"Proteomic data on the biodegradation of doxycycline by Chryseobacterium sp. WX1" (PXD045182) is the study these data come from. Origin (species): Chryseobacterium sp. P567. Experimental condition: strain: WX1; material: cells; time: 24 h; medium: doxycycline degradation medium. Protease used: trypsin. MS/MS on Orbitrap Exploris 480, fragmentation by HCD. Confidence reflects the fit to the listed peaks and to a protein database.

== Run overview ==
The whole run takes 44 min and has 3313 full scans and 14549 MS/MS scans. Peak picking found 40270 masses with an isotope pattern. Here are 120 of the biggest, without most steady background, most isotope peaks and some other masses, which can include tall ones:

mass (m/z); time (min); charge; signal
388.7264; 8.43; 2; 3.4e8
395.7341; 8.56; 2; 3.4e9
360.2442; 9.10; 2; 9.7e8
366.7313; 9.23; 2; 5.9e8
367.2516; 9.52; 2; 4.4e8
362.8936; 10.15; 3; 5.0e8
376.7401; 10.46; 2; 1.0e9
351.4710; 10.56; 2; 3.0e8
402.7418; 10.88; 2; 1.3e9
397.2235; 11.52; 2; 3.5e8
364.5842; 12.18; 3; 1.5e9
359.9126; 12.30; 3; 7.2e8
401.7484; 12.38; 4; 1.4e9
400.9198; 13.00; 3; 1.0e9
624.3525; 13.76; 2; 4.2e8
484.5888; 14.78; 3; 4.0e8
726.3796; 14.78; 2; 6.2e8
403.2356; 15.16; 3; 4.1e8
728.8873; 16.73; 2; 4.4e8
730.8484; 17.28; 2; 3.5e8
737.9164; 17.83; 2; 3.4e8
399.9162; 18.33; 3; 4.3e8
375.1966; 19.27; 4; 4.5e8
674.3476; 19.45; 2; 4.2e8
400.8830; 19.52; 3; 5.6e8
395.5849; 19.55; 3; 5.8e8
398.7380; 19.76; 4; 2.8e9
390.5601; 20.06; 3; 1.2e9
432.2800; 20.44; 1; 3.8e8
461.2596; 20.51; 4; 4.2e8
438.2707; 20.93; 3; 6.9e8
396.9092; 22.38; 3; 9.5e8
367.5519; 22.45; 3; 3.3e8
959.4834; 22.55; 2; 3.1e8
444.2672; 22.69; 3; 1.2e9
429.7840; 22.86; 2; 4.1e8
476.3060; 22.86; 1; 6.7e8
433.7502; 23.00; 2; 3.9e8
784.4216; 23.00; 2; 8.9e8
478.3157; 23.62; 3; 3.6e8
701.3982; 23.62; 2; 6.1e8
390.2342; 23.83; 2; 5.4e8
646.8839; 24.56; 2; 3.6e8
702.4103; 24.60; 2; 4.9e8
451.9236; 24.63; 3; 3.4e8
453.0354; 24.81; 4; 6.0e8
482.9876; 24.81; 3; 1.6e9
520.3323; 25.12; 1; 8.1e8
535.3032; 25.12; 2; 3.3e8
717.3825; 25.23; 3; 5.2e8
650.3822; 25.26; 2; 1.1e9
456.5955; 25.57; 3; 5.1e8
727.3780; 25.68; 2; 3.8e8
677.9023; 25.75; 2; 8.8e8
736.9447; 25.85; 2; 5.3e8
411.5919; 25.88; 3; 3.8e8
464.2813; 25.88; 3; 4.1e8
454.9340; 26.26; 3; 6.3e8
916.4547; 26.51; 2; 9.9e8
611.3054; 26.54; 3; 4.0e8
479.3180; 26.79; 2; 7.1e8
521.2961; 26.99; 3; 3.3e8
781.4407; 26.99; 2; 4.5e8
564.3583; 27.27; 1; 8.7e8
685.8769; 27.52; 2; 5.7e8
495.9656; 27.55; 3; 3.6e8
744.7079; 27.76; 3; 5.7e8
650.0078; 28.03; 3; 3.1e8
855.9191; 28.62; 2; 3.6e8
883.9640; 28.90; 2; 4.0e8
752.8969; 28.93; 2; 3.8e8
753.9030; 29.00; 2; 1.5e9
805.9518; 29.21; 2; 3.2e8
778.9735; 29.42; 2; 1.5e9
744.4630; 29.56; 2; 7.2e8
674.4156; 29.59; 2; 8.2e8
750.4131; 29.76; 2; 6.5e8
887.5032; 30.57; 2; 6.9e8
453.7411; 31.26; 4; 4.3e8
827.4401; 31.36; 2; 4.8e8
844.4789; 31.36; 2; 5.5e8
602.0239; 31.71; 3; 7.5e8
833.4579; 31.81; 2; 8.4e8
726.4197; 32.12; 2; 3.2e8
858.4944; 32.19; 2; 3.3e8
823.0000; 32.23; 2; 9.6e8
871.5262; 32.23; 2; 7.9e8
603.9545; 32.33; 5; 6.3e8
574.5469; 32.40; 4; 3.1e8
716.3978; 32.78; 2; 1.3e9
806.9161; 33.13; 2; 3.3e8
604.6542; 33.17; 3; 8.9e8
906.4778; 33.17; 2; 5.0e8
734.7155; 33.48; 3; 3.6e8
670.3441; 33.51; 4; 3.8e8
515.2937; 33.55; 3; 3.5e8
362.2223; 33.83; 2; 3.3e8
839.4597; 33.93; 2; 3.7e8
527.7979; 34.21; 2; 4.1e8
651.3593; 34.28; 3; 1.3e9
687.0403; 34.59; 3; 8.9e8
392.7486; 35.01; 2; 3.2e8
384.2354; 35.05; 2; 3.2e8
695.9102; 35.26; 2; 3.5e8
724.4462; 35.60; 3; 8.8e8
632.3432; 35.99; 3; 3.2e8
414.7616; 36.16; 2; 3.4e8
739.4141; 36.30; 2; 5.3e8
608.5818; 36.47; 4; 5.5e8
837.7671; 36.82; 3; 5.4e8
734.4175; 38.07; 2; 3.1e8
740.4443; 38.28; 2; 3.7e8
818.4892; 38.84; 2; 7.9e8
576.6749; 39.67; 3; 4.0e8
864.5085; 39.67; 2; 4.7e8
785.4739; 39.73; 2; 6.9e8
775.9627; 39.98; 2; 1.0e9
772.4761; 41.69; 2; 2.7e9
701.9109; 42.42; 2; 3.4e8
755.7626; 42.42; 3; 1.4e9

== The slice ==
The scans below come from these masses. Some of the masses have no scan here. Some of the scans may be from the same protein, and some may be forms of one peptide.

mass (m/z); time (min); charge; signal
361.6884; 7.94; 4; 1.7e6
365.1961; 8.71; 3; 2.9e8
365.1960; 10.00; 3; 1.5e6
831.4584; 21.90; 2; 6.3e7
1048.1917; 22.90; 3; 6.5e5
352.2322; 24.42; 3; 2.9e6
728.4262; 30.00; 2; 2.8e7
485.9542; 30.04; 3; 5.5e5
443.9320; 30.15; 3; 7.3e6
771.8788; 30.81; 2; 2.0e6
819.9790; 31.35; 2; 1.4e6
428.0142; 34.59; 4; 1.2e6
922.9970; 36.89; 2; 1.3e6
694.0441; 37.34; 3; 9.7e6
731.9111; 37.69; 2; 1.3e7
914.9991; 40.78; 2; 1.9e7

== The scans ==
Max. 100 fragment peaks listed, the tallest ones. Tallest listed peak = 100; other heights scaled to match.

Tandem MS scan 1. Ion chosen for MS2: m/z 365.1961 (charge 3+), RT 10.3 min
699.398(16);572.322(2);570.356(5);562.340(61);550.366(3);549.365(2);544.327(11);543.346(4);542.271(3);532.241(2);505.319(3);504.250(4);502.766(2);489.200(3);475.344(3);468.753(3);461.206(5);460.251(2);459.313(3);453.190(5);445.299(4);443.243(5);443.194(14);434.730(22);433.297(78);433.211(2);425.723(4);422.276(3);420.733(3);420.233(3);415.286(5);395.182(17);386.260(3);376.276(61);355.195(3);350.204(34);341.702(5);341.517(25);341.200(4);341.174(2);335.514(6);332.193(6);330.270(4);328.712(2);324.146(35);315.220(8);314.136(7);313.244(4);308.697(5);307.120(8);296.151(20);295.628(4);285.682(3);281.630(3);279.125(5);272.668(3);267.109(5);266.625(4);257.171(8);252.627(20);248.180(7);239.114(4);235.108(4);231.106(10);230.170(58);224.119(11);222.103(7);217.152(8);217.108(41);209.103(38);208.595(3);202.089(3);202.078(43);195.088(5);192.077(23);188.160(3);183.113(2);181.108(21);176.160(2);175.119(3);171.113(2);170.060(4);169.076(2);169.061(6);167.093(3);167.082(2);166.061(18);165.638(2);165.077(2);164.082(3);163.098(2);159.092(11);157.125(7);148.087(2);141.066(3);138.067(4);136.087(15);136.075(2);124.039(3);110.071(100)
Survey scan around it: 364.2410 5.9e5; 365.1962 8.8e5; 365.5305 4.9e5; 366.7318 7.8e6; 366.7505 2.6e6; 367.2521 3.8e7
Leading candidate: AHWHEGK[+229.1629]
Conf.: fairly high
From: Large ribosomal subunit protein bL32 (rpmF, A0A0N1KR88, Chryseobacterium indologenes)
Marked peaks:
- 110.071: immonium H
- 159.092: immonium W
- 181.108: a2
- 209.103: b2
- 217.152: y2^2+
- 230.170: tag ion
- 239.114: int(HE-CO)
- 266.625: b4^2+
- 267.109: int(HE)
- 272.668: y3-H2O^2+
- 296.151: int(HW-CO)
- 324.146: int(HW)
- 341.200: y4-H2O^2+
- 341.517: y6^3+
- 350.204: y4^2+
- 376.276: y1
- 395.182: b3
- 415.286: y2-H2O
- 433.297: y2
- 434.730: y5-NH3^2+
- 443.243: y5^2+
- 453.190: int(WHE)
- 461.206: int(HWH)
- 502.766: y6-H2O^2+
- 504.250: a4
- 532.241: b4
- 544.327: y3-H2O
- 562.340: y3
- 699.398: y4

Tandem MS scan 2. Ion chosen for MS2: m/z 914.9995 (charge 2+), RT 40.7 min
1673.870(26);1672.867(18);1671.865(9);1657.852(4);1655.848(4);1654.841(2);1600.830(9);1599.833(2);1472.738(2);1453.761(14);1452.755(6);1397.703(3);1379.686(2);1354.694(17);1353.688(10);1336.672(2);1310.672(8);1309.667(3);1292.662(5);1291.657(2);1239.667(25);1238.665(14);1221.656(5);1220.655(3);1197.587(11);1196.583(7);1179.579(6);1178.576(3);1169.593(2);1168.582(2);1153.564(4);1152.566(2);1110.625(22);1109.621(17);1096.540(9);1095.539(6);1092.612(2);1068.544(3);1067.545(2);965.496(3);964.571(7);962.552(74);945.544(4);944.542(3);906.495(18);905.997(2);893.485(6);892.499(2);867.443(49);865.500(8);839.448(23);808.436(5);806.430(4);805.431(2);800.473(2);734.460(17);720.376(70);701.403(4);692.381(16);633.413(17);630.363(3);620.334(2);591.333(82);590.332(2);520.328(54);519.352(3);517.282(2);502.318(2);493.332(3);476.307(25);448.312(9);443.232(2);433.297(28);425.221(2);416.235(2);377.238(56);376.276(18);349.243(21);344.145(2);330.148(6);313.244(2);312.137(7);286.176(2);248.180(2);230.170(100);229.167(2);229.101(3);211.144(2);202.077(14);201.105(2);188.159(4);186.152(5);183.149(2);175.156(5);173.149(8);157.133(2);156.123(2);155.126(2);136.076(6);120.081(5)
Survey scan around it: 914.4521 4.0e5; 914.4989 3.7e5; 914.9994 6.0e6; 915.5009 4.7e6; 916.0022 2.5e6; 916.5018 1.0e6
Leading candidate: [+229.1629]-FVDEFPMTISGK[+229.1629]
Conf.: high
From: AMP-binding protein (AOB46_20635, A0A0N0ZW08, Chryseobacterium indologenes)
Marked peaks:
- 120.081: immonium F
- 201.105: int(PM-CO)
- 229.101: int(PM)
- 230.170: tag ion
- 312.137: int(PMT-H2O)
- 330.148: int(PMT)
- 344.145: int(VDE)
- 349.243: a1
- 376.276: y1
- 377.238: b1
- 433.297: y2
- 443.232: int(PMTI)
- 448.312: a2
- 476.307: b2
- 502.318: y3-H2O
- 520.328: y3
- 591.333: b3
- 633.413: y4
- 692.381: a4
- 720.376: b4
- 734.460: y5
- 839.448: a5
- 865.500: y6
- 867.443: b5
- 905.997: precursor-H2O^2+
- 944.542: y7-H2O
- 962.552: y7
- 1067.545: a7
- 1068.544: a7 M+1
- 1095.539: b7
- 1109.621: y8
- 1110.625: y8 M+1
- 1168.582: a8
- 1169.593: a8 M+1
- 1178.576: b8-H2O
- 1196.583: b8
- 1220.655: y9-H2O
- 1238.665: y9
- 1291.657: b9-H2O
- 1309.667: b9
- 1336.672: y10-NH3
- 1353.688: y10
- 1452.755: y11

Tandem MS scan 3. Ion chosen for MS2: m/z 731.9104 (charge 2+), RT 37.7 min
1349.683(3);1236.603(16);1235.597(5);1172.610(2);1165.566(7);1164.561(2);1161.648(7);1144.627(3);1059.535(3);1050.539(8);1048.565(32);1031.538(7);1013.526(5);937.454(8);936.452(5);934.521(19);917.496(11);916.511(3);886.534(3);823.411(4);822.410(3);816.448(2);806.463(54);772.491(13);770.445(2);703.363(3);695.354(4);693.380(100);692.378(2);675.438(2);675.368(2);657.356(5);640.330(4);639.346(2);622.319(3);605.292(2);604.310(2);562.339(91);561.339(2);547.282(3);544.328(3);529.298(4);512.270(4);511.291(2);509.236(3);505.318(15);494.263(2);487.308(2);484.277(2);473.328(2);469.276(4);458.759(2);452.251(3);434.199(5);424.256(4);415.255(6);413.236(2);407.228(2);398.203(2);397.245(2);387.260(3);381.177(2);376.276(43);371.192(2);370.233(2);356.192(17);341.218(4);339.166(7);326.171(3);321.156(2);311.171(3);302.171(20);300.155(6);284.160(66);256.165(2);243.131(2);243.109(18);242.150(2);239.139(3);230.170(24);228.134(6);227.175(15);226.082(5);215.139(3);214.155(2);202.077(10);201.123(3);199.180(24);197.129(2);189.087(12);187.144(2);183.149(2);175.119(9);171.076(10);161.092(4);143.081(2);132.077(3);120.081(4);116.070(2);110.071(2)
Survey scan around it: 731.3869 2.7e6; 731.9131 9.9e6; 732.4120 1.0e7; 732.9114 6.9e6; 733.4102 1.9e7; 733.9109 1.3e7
Leading candidate: STLLNQLMGEK[+229.1629]
Conf.: high
From: GTPase Era (era, A0A411DTE3, Chryseobacterium indologenes)
Marked peaks:
- 161.092: a2
- 171.076: b2-H2O
- 187.144: int(TL-CO)
- 189.087: b2
- 197.129: int(TL-H2O)
- 199.180: int(LL-CO)
- 214.155: int(QL-CO)
- 215.139: int(TL)
- 227.175: int(LL)
- 228.134: int(LN)
- 230.170: tag ion
- 242.150: int(QL)
- 243.109: int(NQ)
- 284.160: b3-H2O
- 302.171: b3
- 341.218: int(LLN)
- 356.192: int(LNQ)
- 376.276: y1
- 387.260: a4
- 397.245: b4-H2O
- 415.255: b4
- 458.759: y6-H2O^2+
- 469.276: int(LLNQ)
- 487.308: y2-H2O
- 505.318: y2
- 511.291: b5-H2O
- 512.270: b5-NH3
- 529.298: b5
- 544.328: y3-H2O
- 562.339: y3
- 639.346: b6-H2O
- 640.330: b6-NH3
- 657.356: b6
- 675.368: y4-H2O
- 693.380: y4
- 770.445: b7
- 806.463: y5
- 916.511: y6-H2O
- 917.496: y6-NH3
- 934.521: y6
- 1031.538: y7-NH3
- 1048.565: y7
- 1144.627: y8-NH3
- 1161.648: y8

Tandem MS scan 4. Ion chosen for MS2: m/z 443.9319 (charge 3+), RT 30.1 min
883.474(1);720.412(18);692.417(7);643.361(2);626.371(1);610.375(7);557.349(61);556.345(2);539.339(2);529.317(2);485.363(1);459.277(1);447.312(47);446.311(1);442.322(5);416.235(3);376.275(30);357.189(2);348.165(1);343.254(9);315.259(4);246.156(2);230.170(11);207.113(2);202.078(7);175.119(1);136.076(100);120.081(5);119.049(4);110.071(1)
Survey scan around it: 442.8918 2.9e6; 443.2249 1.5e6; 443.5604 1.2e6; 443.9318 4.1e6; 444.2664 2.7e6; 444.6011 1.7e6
Leading candidate: [+229.1629]-IVDYYAK[+229.1629]
Conf.: high
From: GTP cyclohydrolase 1 (folE, A0A0N0IVD2, Chryseobacterium indologenes)
Marked peaks:
- 136.076: immonium Y
- 230.170: tag ion
- 315.259: a1
- 343.254: b1
- 376.275: y1
- 442.322: b2
- 447.312: y2
- 539.339: b3-H2O
- 557.349: b3
- 610.375: y3
- 692.417: a4
- 720.412: b4
- 883.474: b5

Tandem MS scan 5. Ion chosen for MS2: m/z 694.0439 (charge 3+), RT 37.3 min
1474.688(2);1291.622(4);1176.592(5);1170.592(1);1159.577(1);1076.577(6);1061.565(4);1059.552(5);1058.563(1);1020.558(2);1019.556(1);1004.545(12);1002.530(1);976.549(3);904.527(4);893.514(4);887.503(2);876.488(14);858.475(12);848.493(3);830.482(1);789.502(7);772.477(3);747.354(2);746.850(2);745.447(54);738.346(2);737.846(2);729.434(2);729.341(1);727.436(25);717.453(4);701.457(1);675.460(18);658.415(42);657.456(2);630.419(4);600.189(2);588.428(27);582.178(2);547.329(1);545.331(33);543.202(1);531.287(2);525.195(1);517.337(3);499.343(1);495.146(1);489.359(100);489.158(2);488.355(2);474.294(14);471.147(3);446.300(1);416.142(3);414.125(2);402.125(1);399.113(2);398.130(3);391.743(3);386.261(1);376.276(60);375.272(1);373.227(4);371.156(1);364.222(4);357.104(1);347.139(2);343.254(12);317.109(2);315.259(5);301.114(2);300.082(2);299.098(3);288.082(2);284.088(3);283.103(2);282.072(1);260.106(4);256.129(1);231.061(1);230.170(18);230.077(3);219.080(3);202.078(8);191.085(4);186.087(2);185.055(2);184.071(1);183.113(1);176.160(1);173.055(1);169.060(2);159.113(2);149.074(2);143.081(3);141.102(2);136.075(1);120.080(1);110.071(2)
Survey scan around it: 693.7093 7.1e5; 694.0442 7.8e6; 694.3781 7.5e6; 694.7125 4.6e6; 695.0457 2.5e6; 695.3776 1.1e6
Leading candidate: [+229.1629]-IMALSMQGDDNSVIK[+229.1629]
Conf.: high
From: DNA-binding response regulator (EG352_17910, A0A5R9PLQ9, Chryseobacterium indologenes)
Marked peaks:
- 173.055: int(GD)
- 186.087: int(QG)
- 191.085: int(SM-CO)
- 219.080: int(SM)
- 230.077: int(DN)
- 230.170: tag ion
- 231.061: int(DD)
- 260.106: int(MQ)
- 288.082: int(GDD)
- 299.098: int(DNS-H2O)
- 301.114: int(QGD)
- 315.259: a1
- 317.109: int(DNS)
- 343.254: b1
- 347.139: int(SMQ)
- 376.276: y1
- 402.125: int(GDDN)
- 416.142: int(QGDD)
- 446.300: a2
- 474.294: b2
- 489.359: y2
- 517.337: a3
- 545.331: b3
- 588.428: y3
- 630.419: a4
- 658.415: b4
- 675.460: y4
- 717.453: a5
- 727.436: b5-H2O
- 745.447: b5
- 772.477: y5-NH3
- 789.502: y5
- 848.493: a6
- 858.475: b6-H2O
- 876.488: b6
- 887.503: y6-NH3
- 904.527: y6
- 976.549: a7
- 1002.530: y7-NH3
- 1004.545: b7
- 1019.556: y7
- 1020.558: y7 M+1
- 1058.563: y8-H2O
- 1059.552: y8-NH3
- 1061.565: b8
- 1076.577: y8
- 1159.577: b9-NH3
- 1176.592: b9
- 1291.622: b10
- 1474.688: b12-H2O

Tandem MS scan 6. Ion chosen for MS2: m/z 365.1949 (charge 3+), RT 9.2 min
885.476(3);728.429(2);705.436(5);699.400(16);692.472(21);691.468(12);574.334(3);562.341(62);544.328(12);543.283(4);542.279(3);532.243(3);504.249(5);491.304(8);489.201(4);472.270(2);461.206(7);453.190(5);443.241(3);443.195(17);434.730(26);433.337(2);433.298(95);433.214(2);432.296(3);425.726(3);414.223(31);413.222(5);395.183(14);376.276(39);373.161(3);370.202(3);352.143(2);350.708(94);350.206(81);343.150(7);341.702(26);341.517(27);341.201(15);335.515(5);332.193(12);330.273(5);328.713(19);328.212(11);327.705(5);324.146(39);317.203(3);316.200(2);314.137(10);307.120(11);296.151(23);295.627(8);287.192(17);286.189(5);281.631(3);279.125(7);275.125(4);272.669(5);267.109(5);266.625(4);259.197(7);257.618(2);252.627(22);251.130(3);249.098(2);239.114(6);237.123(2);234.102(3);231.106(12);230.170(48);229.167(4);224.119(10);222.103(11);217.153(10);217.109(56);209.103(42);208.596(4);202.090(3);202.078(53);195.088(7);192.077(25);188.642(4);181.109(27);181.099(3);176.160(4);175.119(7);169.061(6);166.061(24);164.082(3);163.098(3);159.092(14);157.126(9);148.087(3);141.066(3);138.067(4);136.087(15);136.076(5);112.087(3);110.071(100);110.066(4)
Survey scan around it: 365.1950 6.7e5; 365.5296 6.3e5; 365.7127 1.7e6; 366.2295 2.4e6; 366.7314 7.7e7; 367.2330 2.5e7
The same precursor as scan 1. Recurring here: that scan's y1, y2, y2^2+, y3, y4, y4^2+, y5^2+ and y6^3+.
Leading candidate: AHWHEGK[+229.1629]
Conf.: fairly high
From: Large ribosomal subunit protein bL32 (rpmF, A0A0N1KR88, Chryseobacterium indologenes)
Marked peaks:
- 110.071: immonium H
- 159.092: immonium W
- 181.109: a2
- 188.642: y1^2+
- 209.103: b2
- 217.153: y2^2+
- 230.170: tag ion
- 257.618: b4-H2O^2+
- 266.625: b4^2+
- 272.669: y3-H2O^2+
- 341.201: y4-H2O^2+
- 341.517: y6^3+
- 350.206: y4^2+
- 376.276: y1
- 395.183: b3
- 433.298: y2
- 434.730: y5-NH3^2+
- 443.241: y5^2+
- 453.190: int(WHE)
- 461.206: int(HWH)
- 504.249: a4
- 532.243: b4
- 544.328: y3-H2O
- 562.341: y3
- 699.400: y4
- 885.476: y5

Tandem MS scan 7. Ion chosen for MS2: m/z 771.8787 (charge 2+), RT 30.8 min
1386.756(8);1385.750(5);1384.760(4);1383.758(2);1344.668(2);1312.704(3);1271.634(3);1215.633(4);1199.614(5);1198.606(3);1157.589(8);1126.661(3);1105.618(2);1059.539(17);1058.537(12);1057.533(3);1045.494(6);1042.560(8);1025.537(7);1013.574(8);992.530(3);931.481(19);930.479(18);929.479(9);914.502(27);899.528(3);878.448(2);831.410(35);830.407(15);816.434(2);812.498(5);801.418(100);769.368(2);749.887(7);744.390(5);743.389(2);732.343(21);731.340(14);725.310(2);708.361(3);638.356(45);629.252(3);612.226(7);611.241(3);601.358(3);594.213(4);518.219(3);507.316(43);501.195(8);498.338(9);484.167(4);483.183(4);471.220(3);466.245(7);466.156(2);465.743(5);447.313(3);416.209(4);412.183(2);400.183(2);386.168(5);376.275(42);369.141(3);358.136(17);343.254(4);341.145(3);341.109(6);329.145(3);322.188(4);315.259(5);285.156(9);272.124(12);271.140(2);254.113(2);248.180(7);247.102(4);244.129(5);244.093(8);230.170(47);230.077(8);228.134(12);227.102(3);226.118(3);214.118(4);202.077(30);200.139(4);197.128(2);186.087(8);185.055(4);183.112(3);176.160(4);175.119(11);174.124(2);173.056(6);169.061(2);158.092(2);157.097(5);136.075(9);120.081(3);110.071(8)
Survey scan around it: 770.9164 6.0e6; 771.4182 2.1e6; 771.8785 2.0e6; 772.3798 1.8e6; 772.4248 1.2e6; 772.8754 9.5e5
Leading candidate: DGVNDQIYMMK[+229.1629]
Conf.: high
From: DUF2723 domain-containing protein (EU348_11280, A0A411DN68, Chryseobacterium indologenes)
Marked peaks:
- 136.075: immonium Y
- 173.056: b2
- 230.170: tag ion
- 244.129: a3
- 254.113: b3-H2O
- 271.140: int(GVN)
- 272.124: b3
- 329.145: int(VND)
- 358.136: int(NDQ)
- 369.141: b4-NH3
- 376.275: y1
- 386.168: b4
- 471.220: int(NDQI)
- 483.183: b5-H2O
- 484.167: b5-NH3
- 501.195: b5
- 507.316: y2
- 611.241: b6-H2O
- 612.226: b6-NH3
- 629.252: b6
- 638.356: y3
- 725.310: b7-NH3
- 801.418: y4
- 914.502: y5
- 1025.537: y6-NH3
- 1042.560: y6
- 1157.589: y7
- 1271.634: y8

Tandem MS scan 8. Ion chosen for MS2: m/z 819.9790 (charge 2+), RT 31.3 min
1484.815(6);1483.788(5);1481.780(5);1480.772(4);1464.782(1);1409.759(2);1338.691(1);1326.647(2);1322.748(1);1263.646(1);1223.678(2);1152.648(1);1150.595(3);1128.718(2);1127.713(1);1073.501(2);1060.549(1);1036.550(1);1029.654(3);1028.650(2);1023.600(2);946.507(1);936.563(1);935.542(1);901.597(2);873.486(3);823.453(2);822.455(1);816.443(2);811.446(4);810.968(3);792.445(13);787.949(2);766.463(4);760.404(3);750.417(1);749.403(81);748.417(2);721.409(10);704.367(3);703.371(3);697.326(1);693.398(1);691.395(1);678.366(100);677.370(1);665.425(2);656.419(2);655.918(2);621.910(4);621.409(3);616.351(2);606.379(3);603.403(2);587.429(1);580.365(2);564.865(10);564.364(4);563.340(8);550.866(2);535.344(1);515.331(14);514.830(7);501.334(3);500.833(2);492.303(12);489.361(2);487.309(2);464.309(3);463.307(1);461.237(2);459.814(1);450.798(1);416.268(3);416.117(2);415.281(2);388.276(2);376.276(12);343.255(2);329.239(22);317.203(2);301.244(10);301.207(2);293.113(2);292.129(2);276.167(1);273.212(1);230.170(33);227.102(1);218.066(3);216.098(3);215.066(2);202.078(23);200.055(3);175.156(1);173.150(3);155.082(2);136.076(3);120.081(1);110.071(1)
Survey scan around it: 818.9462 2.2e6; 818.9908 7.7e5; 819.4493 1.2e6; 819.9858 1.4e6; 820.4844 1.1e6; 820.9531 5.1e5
Leading candidate: [+229.1629]-SVAESGIYNLK[+229.1629]
Conf.: fairly high
From: Indole-3-glycerol phosphate synthase (trpC, A0A411DLR4, Chryseobacterium indologenes)
Marked peaks:
- 136.076: immonium Y
- 230.170: tag ion
- 317.203: b1
- 376.276: y1
- 388.276: a2
- 416.268: b2
- 487.309: b3
- 489.361: y2
- 603.403: y3
- 616.351: b4
- 703.371: b5
- 760.404: b6
- 766.463: y4
- 810.968: precursor-H2O^2+
- 873.486: b7
- 936.563: y6
- 1023.600: y7
- 1036.550: b8
- 1150.595: b9
- 1152.648: y8
- 1223.678: y9
- 1322.748: y10

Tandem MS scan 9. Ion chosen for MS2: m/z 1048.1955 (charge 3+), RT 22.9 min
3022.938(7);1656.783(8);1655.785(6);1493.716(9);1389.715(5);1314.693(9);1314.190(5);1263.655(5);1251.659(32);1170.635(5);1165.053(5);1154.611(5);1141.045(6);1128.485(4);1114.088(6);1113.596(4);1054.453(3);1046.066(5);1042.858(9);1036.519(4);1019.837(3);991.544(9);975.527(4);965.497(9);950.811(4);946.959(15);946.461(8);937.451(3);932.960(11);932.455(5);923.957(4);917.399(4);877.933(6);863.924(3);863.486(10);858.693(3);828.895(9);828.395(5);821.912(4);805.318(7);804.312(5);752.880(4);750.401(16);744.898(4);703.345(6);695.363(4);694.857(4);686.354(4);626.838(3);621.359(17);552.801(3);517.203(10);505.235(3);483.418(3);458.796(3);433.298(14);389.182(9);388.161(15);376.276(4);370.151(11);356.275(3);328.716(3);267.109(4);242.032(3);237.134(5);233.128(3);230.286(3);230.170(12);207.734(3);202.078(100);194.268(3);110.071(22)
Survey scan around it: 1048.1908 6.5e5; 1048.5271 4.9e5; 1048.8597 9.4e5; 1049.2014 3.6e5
Leading candidate: SYHETGEIHK[+229.1629]EDVHPYQIEGMGK[+229.1629]
Conf.: high
From: Cysteine synthase family protein (EG352_03955, A0A5R9PUW2, Chryseobacterium indologenes)
Marked peaks:
- 110.071: immonium H
- 230.170: tag ion
- 370.151: b3-H2O
- 376.276: y1
- 388.161: b3
- 389.182: int(PYQ)
- 433.298: y2
- 517.203: b4
- 621.359: y4
- 686.354: y10-NH3^2+
- 694.857: y10^2+
- 695.363: y10^2+ M+1
- 750.401: y5
- 804.312: b7
- 828.395: b12^2+
- 828.895: b12^2+ M+1
- 863.486: y6
- 877.933: b13^2+
- 917.399: b8
- 937.451: b14-H2O^2+
- 946.461: b14^2+
- 946.959: b14^2+ M+1
- 991.544: y7
- 1054.453: b9
- 1113.596: y15^2+
- 1114.088: y15^2+ M+1
- 1154.611: y8
- 1251.659: y9
- 1655.785: b12
- 1656.783: b12 M+1

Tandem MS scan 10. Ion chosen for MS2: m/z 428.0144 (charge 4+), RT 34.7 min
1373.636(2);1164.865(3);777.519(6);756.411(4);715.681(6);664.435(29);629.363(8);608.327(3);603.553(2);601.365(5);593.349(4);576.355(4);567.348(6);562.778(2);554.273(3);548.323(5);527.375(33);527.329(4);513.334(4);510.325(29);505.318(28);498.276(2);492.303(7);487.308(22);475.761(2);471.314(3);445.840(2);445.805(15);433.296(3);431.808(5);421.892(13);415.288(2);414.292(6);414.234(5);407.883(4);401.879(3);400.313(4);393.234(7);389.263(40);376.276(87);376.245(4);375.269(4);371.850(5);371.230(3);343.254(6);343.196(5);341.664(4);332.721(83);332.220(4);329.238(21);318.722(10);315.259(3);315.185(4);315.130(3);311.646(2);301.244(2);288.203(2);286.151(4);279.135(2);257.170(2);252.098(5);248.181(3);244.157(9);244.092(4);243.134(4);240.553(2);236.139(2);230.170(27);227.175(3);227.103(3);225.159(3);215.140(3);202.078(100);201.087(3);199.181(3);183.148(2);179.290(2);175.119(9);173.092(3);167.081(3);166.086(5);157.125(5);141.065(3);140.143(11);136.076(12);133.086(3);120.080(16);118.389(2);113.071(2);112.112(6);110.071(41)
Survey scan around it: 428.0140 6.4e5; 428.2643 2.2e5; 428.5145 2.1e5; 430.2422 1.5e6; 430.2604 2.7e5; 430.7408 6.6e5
Leading candidate: [+229.1629]-IALHIIENAEK[+229.1629]
Conf.: high
From: Cysteine synthase family protein (EG352_03955, A0A5R9PUW2, Chryseobacterium indologenes)
Marked peaks:
- 110.071: immonium H
- 173.092: int(AE-CO)
- 199.181: int(II-CO)
- 201.087: int(AE)
- 215.140: int(IE-CO)
- 227.175: int(II)
- 230.170: tag ion
- 243.134: int(IE)
- 244.092: int(EN)
- 244.157: y2-H2O^2+
- 315.130: int(ENA)
- 315.259: a1
- 332.721: b4^2+
- 343.254: b1
- 376.276: y1
- 389.263: b5^2+
- 414.292: b2
- 445.805: b6^2+
- 487.308: y2-H2O
- 505.318: y2
- 510.325: b7^2+
- 527.375: b3
- 567.348: b8^2+
- 576.355: y3
- 664.435: b4
- 777.519: b5

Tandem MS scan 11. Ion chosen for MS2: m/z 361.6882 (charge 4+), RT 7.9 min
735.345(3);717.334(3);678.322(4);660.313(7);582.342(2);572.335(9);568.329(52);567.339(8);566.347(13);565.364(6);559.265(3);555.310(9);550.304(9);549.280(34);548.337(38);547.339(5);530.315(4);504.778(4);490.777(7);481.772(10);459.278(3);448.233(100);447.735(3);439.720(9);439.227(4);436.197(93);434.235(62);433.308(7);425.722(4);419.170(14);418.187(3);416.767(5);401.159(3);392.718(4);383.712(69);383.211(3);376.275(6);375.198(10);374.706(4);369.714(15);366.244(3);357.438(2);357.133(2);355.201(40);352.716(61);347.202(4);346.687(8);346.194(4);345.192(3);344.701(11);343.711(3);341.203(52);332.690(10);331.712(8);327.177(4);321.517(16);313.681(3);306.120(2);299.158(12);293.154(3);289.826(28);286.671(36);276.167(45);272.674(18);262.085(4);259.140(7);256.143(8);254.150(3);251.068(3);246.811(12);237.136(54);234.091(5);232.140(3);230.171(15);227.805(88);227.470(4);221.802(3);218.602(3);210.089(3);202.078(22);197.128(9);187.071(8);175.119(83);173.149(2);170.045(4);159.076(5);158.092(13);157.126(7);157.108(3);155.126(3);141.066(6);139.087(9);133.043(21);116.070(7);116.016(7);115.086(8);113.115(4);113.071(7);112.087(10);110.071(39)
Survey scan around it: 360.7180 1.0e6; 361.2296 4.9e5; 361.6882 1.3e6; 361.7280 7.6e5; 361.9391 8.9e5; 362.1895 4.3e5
Leading candidate: [+229.1629]-RGEHGELC[+57.0215]TR
Conf.: high
From: AMP-binding protein (AOB46_20635, A0A0N0ZW08, Chryseobacterium indologenes)
Marked peaks:
- 110.071: immonium H
- 112.087: immonium R-NH3
- 133.043: immonium C(cam)
- 157.108: y1-H2O
- 158.092: y1-NH3
- 159.076: int(GE-CO)
- 175.119: y1
- 187.071: int(GE)
- 210.089: y3-NH3^2+
- 218.602: y3^2+
- 230.171: tag ion
- 234.091: int(C[+57.0215]T-CO)
- 237.136: b4^3+
- 256.143: b5^3+
- 259.140: y2-NH3
- 262.085: int(C[+57.0215]T)
- 276.167: y2
- 286.671: b3^2+
- 299.158: b6^3+
- 346.194: b4-H2O^2+
- 346.687: b4-NH3^2+
- 355.201: b4^2+
- 374.706: b5-H2O^2+
- 375.198: b5-NH3^2+
- 383.712: b5^2+
- 418.187: y3-H2O
- 419.170: y3-NH3
- 436.197: y3
- 439.227: b6-H2O^2+
- 439.720: b6-NH3^2+
- 448.233: b6^2+
- 504.778: b7^2+
- 549.280: y4
- 555.310: b3-NH3
- 572.335: b3
- 660.313: y5-H2O
- 678.322: y5
- 717.334: y6-H2O
- 735.345: y6

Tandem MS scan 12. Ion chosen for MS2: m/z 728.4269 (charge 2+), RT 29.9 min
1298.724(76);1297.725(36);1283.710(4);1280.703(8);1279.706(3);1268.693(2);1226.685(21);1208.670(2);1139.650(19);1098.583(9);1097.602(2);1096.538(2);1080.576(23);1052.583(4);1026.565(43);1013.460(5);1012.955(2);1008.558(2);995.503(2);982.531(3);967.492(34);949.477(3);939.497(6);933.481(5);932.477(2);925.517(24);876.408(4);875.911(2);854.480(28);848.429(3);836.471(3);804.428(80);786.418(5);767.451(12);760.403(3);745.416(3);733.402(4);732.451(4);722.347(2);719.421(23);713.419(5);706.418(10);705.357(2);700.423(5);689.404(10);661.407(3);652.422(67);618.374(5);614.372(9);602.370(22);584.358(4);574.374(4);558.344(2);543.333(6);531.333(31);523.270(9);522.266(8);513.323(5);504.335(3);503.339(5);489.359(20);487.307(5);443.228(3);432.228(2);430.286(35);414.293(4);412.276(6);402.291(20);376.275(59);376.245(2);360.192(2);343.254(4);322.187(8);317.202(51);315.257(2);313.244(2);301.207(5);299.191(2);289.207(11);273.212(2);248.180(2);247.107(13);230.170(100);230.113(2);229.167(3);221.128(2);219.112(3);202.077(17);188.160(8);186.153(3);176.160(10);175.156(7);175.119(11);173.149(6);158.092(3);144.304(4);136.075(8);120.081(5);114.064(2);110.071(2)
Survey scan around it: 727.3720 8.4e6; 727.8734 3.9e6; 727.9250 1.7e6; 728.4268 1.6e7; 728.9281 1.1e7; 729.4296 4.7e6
Leading candidate: [+229.1629]-SITASDYLK[+229.1629]
Conf.: high
From: DUF2723 domain-containing protein (EU348_11280, A0A411DN68, Chryseobacterium indologenes)
Marked peaks:
- 136.075: immonium Y
- 230.170: tag ion
- 289.207: a1
- 317.202: b1
- 376.275: y1
- 402.291: a2
- 412.276: b2-H2O
- 430.286: b2
- 489.359: y2
- 503.339: a3
- 513.323: b3-H2O
- 531.333: b3
- 574.374: a4
- 584.358: b4-H2O
- 602.370: b4
- 652.422: y3
- 661.407: a5
- 689.404: b5
- 719.421: precursor-H2O^2+
- 767.451: y4
- 786.418: b6-H2O
- 804.428: b6
- 836.471: y5-H2O
- 854.480: y5
- 925.517: y6
- 939.497: a7
- 949.477: b7-H2O
- 967.492: b7
- 1008.558: y7-H2O
- 1026.565: y7
- 1052.583: a8
- 1080.576: b8
- 1139.650: y8

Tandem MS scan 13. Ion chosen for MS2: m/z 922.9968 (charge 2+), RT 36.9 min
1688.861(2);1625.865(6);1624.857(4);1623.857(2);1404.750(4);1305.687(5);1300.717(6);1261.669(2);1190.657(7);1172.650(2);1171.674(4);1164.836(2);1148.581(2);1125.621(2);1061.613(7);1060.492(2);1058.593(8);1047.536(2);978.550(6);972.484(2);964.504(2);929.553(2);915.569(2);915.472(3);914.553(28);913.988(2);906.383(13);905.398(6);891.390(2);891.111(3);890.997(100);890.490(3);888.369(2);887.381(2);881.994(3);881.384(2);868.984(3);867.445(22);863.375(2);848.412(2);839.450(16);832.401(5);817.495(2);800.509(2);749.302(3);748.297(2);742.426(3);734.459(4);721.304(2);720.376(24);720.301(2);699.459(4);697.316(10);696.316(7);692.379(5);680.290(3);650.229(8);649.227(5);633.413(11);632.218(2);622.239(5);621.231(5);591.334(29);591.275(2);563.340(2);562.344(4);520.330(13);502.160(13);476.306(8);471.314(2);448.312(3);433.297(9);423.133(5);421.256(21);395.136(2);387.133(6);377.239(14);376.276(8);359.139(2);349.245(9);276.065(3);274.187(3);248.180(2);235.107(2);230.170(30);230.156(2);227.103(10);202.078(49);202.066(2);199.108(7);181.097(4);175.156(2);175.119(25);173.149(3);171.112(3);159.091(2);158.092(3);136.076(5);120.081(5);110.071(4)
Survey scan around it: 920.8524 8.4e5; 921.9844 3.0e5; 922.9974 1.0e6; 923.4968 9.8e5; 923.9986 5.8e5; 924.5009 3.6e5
Compared with scan 2, this peptide measures about 15.99 Da heavier. Shared peaks include that scan's b3, b4, b5, y1, y2, y3, y4 and y5. Moved by the same mass: that scan's y7 to 978.550, y8 to 1125.621.
Leading candidate: [+229.1629]-FVDEFPM[+15.9949]TISGK[+229.1629]
Conf.: high
From: AMP-binding protein (AOB46_20635, A0A0N0ZW08, Chryseobacterium indologenes)
Marked peaks:
- 120.081: immonium F
- 230.170: tag ion
- 349.245: a1
- 376.276: y1
- 377.239: b1
- 433.297: y2
- 448.312: a2
- 476.306: b2
- 520.330: y3
- 563.340: a3
- 591.334: b3
- 633.413: y4
- 692.379: a4
- 720.376: b4
- 734.459: y5
- 817.495: y6-CH4SO
- 839.450: a5
- 867.445: b5
- 890.997: precursor-CH4SO^2+
- 913.988: precursor-H2O^2+
- 914.553: y7-CH4SO
- 964.504: b6
- 978.550: y7
- 1047.536: b7-CH4SO
- 1061.613: y8-CH4SO
- 1125.621: y8
- 1148.581: b8-CH4SO
- 1190.657: y9-CH4SO
- 1261.669: b9-CH4SO
- 1305.687: y10-CH4SO
- 1404.750: y11-CH4SO

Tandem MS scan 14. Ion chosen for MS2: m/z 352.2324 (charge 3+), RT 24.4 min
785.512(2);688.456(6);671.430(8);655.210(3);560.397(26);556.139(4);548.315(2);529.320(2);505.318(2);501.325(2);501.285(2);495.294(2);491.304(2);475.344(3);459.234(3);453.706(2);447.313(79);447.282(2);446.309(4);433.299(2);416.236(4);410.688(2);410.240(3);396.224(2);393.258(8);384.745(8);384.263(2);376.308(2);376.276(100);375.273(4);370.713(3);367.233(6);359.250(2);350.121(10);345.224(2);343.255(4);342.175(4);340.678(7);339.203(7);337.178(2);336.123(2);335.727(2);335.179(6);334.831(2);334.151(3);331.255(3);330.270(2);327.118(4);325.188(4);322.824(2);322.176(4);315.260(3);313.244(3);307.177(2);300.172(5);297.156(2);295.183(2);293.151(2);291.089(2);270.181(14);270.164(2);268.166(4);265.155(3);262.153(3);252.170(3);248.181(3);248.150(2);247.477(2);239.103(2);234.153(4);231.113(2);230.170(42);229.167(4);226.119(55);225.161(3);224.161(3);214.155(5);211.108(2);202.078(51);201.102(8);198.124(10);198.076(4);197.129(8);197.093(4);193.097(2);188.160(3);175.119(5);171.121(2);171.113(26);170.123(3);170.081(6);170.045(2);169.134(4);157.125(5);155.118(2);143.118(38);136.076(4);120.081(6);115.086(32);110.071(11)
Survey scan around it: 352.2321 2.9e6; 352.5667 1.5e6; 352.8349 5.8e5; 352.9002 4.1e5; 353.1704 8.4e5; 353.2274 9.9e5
Leading candidate: AVVPQLAK[+229.1629]
Conf.: high
From: Large ribosomal subunit protein bL32 (rpmF, A0A0N1KR88, Chryseobacterium indologenes)
Marked peaks:
- 143.118: a2
- 169.134: int(VP-CO)
- 171.113: b2
- 197.129: int(VP)
- 198.124: int(PQ-CO)
- 224.161: y2^2+
- 226.119: int(PQ)
- 230.170: tag ion
- 252.170: b3-H2O
- 270.181: b3
- 325.188: int(VPQ)
- 339.203: int(PQL)
- 359.250: y1-NH3
- 367.233: b4
- 376.276: y1
- 384.745: y5-NH3^2+
- 393.258: y5^2+
- 410.240: int(PQLA)
- 447.313: y2
- 495.294: b5
- 560.397: y3
- 671.430: y4-NH3
- 688.456: y4
- 785.512: y5

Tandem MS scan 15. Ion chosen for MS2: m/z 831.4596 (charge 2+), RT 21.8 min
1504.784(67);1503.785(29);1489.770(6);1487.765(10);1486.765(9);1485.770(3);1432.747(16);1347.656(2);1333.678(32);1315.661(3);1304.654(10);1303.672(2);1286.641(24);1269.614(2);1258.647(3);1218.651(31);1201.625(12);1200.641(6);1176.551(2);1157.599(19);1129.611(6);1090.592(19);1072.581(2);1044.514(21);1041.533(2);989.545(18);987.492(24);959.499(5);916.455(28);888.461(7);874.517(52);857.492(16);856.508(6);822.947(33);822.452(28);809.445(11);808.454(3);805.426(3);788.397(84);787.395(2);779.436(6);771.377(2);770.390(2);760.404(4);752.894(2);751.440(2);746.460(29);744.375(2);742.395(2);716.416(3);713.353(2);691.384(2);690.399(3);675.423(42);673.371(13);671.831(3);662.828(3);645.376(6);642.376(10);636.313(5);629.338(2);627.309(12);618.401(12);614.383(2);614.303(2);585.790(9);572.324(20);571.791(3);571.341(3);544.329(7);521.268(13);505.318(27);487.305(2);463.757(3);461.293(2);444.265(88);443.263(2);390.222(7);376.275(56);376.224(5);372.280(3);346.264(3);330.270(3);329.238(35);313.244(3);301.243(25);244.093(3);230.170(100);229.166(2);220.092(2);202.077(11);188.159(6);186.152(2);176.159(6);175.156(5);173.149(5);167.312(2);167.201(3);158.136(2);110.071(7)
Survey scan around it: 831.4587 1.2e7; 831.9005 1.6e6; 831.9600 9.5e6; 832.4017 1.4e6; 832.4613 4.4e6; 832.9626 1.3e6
Leading candidate: [+229.1629]-VDQTDQAGLEK[+229.1629]
Conf.: high
From: GTPase Era (era, A0A411DTE3, Chryseobacterium indologenes)
Marked peaks:
- 230.170: tag ion
- 244.093: int(DQ)
- 301.243: a1
- 329.238: b1
- 376.275: y1
- 444.265: b2
- 487.305: y2-H2O
- 505.318: y2
- 544.329: a3
- 572.324: b3
- 618.401: y3
- 645.376: a4
- 673.371: b4
- 675.423: y4
- 746.460: y5
- 760.404: a5
- 770.390: b5-H2O
- 771.377: b5-NH3
- 788.397: b5
- 822.452: precursor-H2O^2+
- 822.947: precursor-NH3^2+
- 856.508: y6-H2O
- 857.492: y6-NH3
- 874.517: y6
- 888.461: a6
- 916.455: b6
- 959.499: a7
- 987.492: b7
- 989.545: y7
- 1044.514: b8
- 1072.581: y8-H2O
- 1090.592: y8
- 1129.611: a9
- 1157.599: b9
- 1200.641: y9-H2O
- 1201.625: y9-NH3
- 1218.651: y9
- 1258.647: a10
- 1269.614: b10-NH3
- 1286.641: b10
- 1315.661: y10-H2O
- 1333.678: y10

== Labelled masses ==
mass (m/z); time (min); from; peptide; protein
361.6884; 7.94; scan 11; [+229.1629]-RGEHGELC[+57.0215]TR; AMP-binding protein (A0A0N0ZW08)
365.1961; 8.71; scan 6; AHWHEGK[+229.1629]; rpmF
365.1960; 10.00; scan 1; AHWHEGK[+229.1629]; rpmF
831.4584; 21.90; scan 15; [+229.1629]-VDQTDQAGLEK[+229.1629]; era
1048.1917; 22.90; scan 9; SYHETGEIHK[+229.1629]EDVHPYQIEGMGK[+229.1629]; Cysteine synthase family protein (A0A5R9PUW2)
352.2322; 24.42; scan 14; AVVPQLAK[+229.1629]; rpmF
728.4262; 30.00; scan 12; [+229.1629]-SITASDYLK[+229.1629]; DUF2723 domain-containing protein (A0A411DN68)
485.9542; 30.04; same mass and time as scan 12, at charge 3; [+229.1629]-SITASDYLK[+229.1629]; DUF2723 domain-containing protein (A0A411DN68)
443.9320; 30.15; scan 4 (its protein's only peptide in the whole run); [+229.1629]-IVDYYAK[+229.1629]; folE (rests on one peptide)
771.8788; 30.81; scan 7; DGVNDQIYMMK[+229.1629]; DUF2723 domain-containing protein (A0A411DN68)
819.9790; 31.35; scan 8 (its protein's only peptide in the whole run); [+229.1629]-SVAESGIYNLK[+229.1629]; trpC (rests on one peptide)
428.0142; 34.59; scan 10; [+229.1629]-IALHIIENAEK[+229.1629]; Cysteine synthase family protein (A0A5R9PUW2)
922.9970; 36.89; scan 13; [+229.1629]-FVDEFPM[+15.9949]TISGK[+229.1629]; AMP-binding protein (A0A0N0ZW08)
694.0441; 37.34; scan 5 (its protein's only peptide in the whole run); [+229.1629]-IMALSMQGDDNSVIK[+229.1629]; DNA-binding response regulator (A0A5R9PLQ9) (rests on one peptide)
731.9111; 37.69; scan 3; STLLNQLMGEK[+229.1629]; era
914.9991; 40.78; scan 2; [+229.1629]-FVDEFPMTISGK[+229.1629]; AMP-binding protein (A0A0N0ZW08)

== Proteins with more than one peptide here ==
- Scans 1, 6 and 14: 2 peptides of Large ribosomal subunit protein bL32 (rpmF, A0A0N1KR88, Chryseobacterium indologenes). These scans cover residues 22-29 and 42-48 of its 67 residues.
- Scans 2, 11 and 13: 2 peptides of AMP-binding protein (AOB46_20635, A0A0N0ZW08, Chryseobacterium indologenes). These scans cover residues 375-384 and 508-519 of its 541 residues.
- Scans 3 and 15: 2 peptides of GTPase Era (era, A0A411DTE3, Chryseobacterium indologenes). These scans cover residues 18-28 and 121-131 of its 291 residues.
- Scans 7 and 12: 2 peptides of DUF2723 domain-containing protein (EU348_11280, A0A411DN68, Chryseobacterium indologenes). These scans cover residues 459-467 and 749-759 of its 1161 residues.
- Scans 9 and 10: 2 peptides of Cysteine synthase family protein (EG352_03955, A0A5R9PUW2, Chryseobacterium indologenes). These scans cover residues 48-58 and 215-237 of its 345 residues.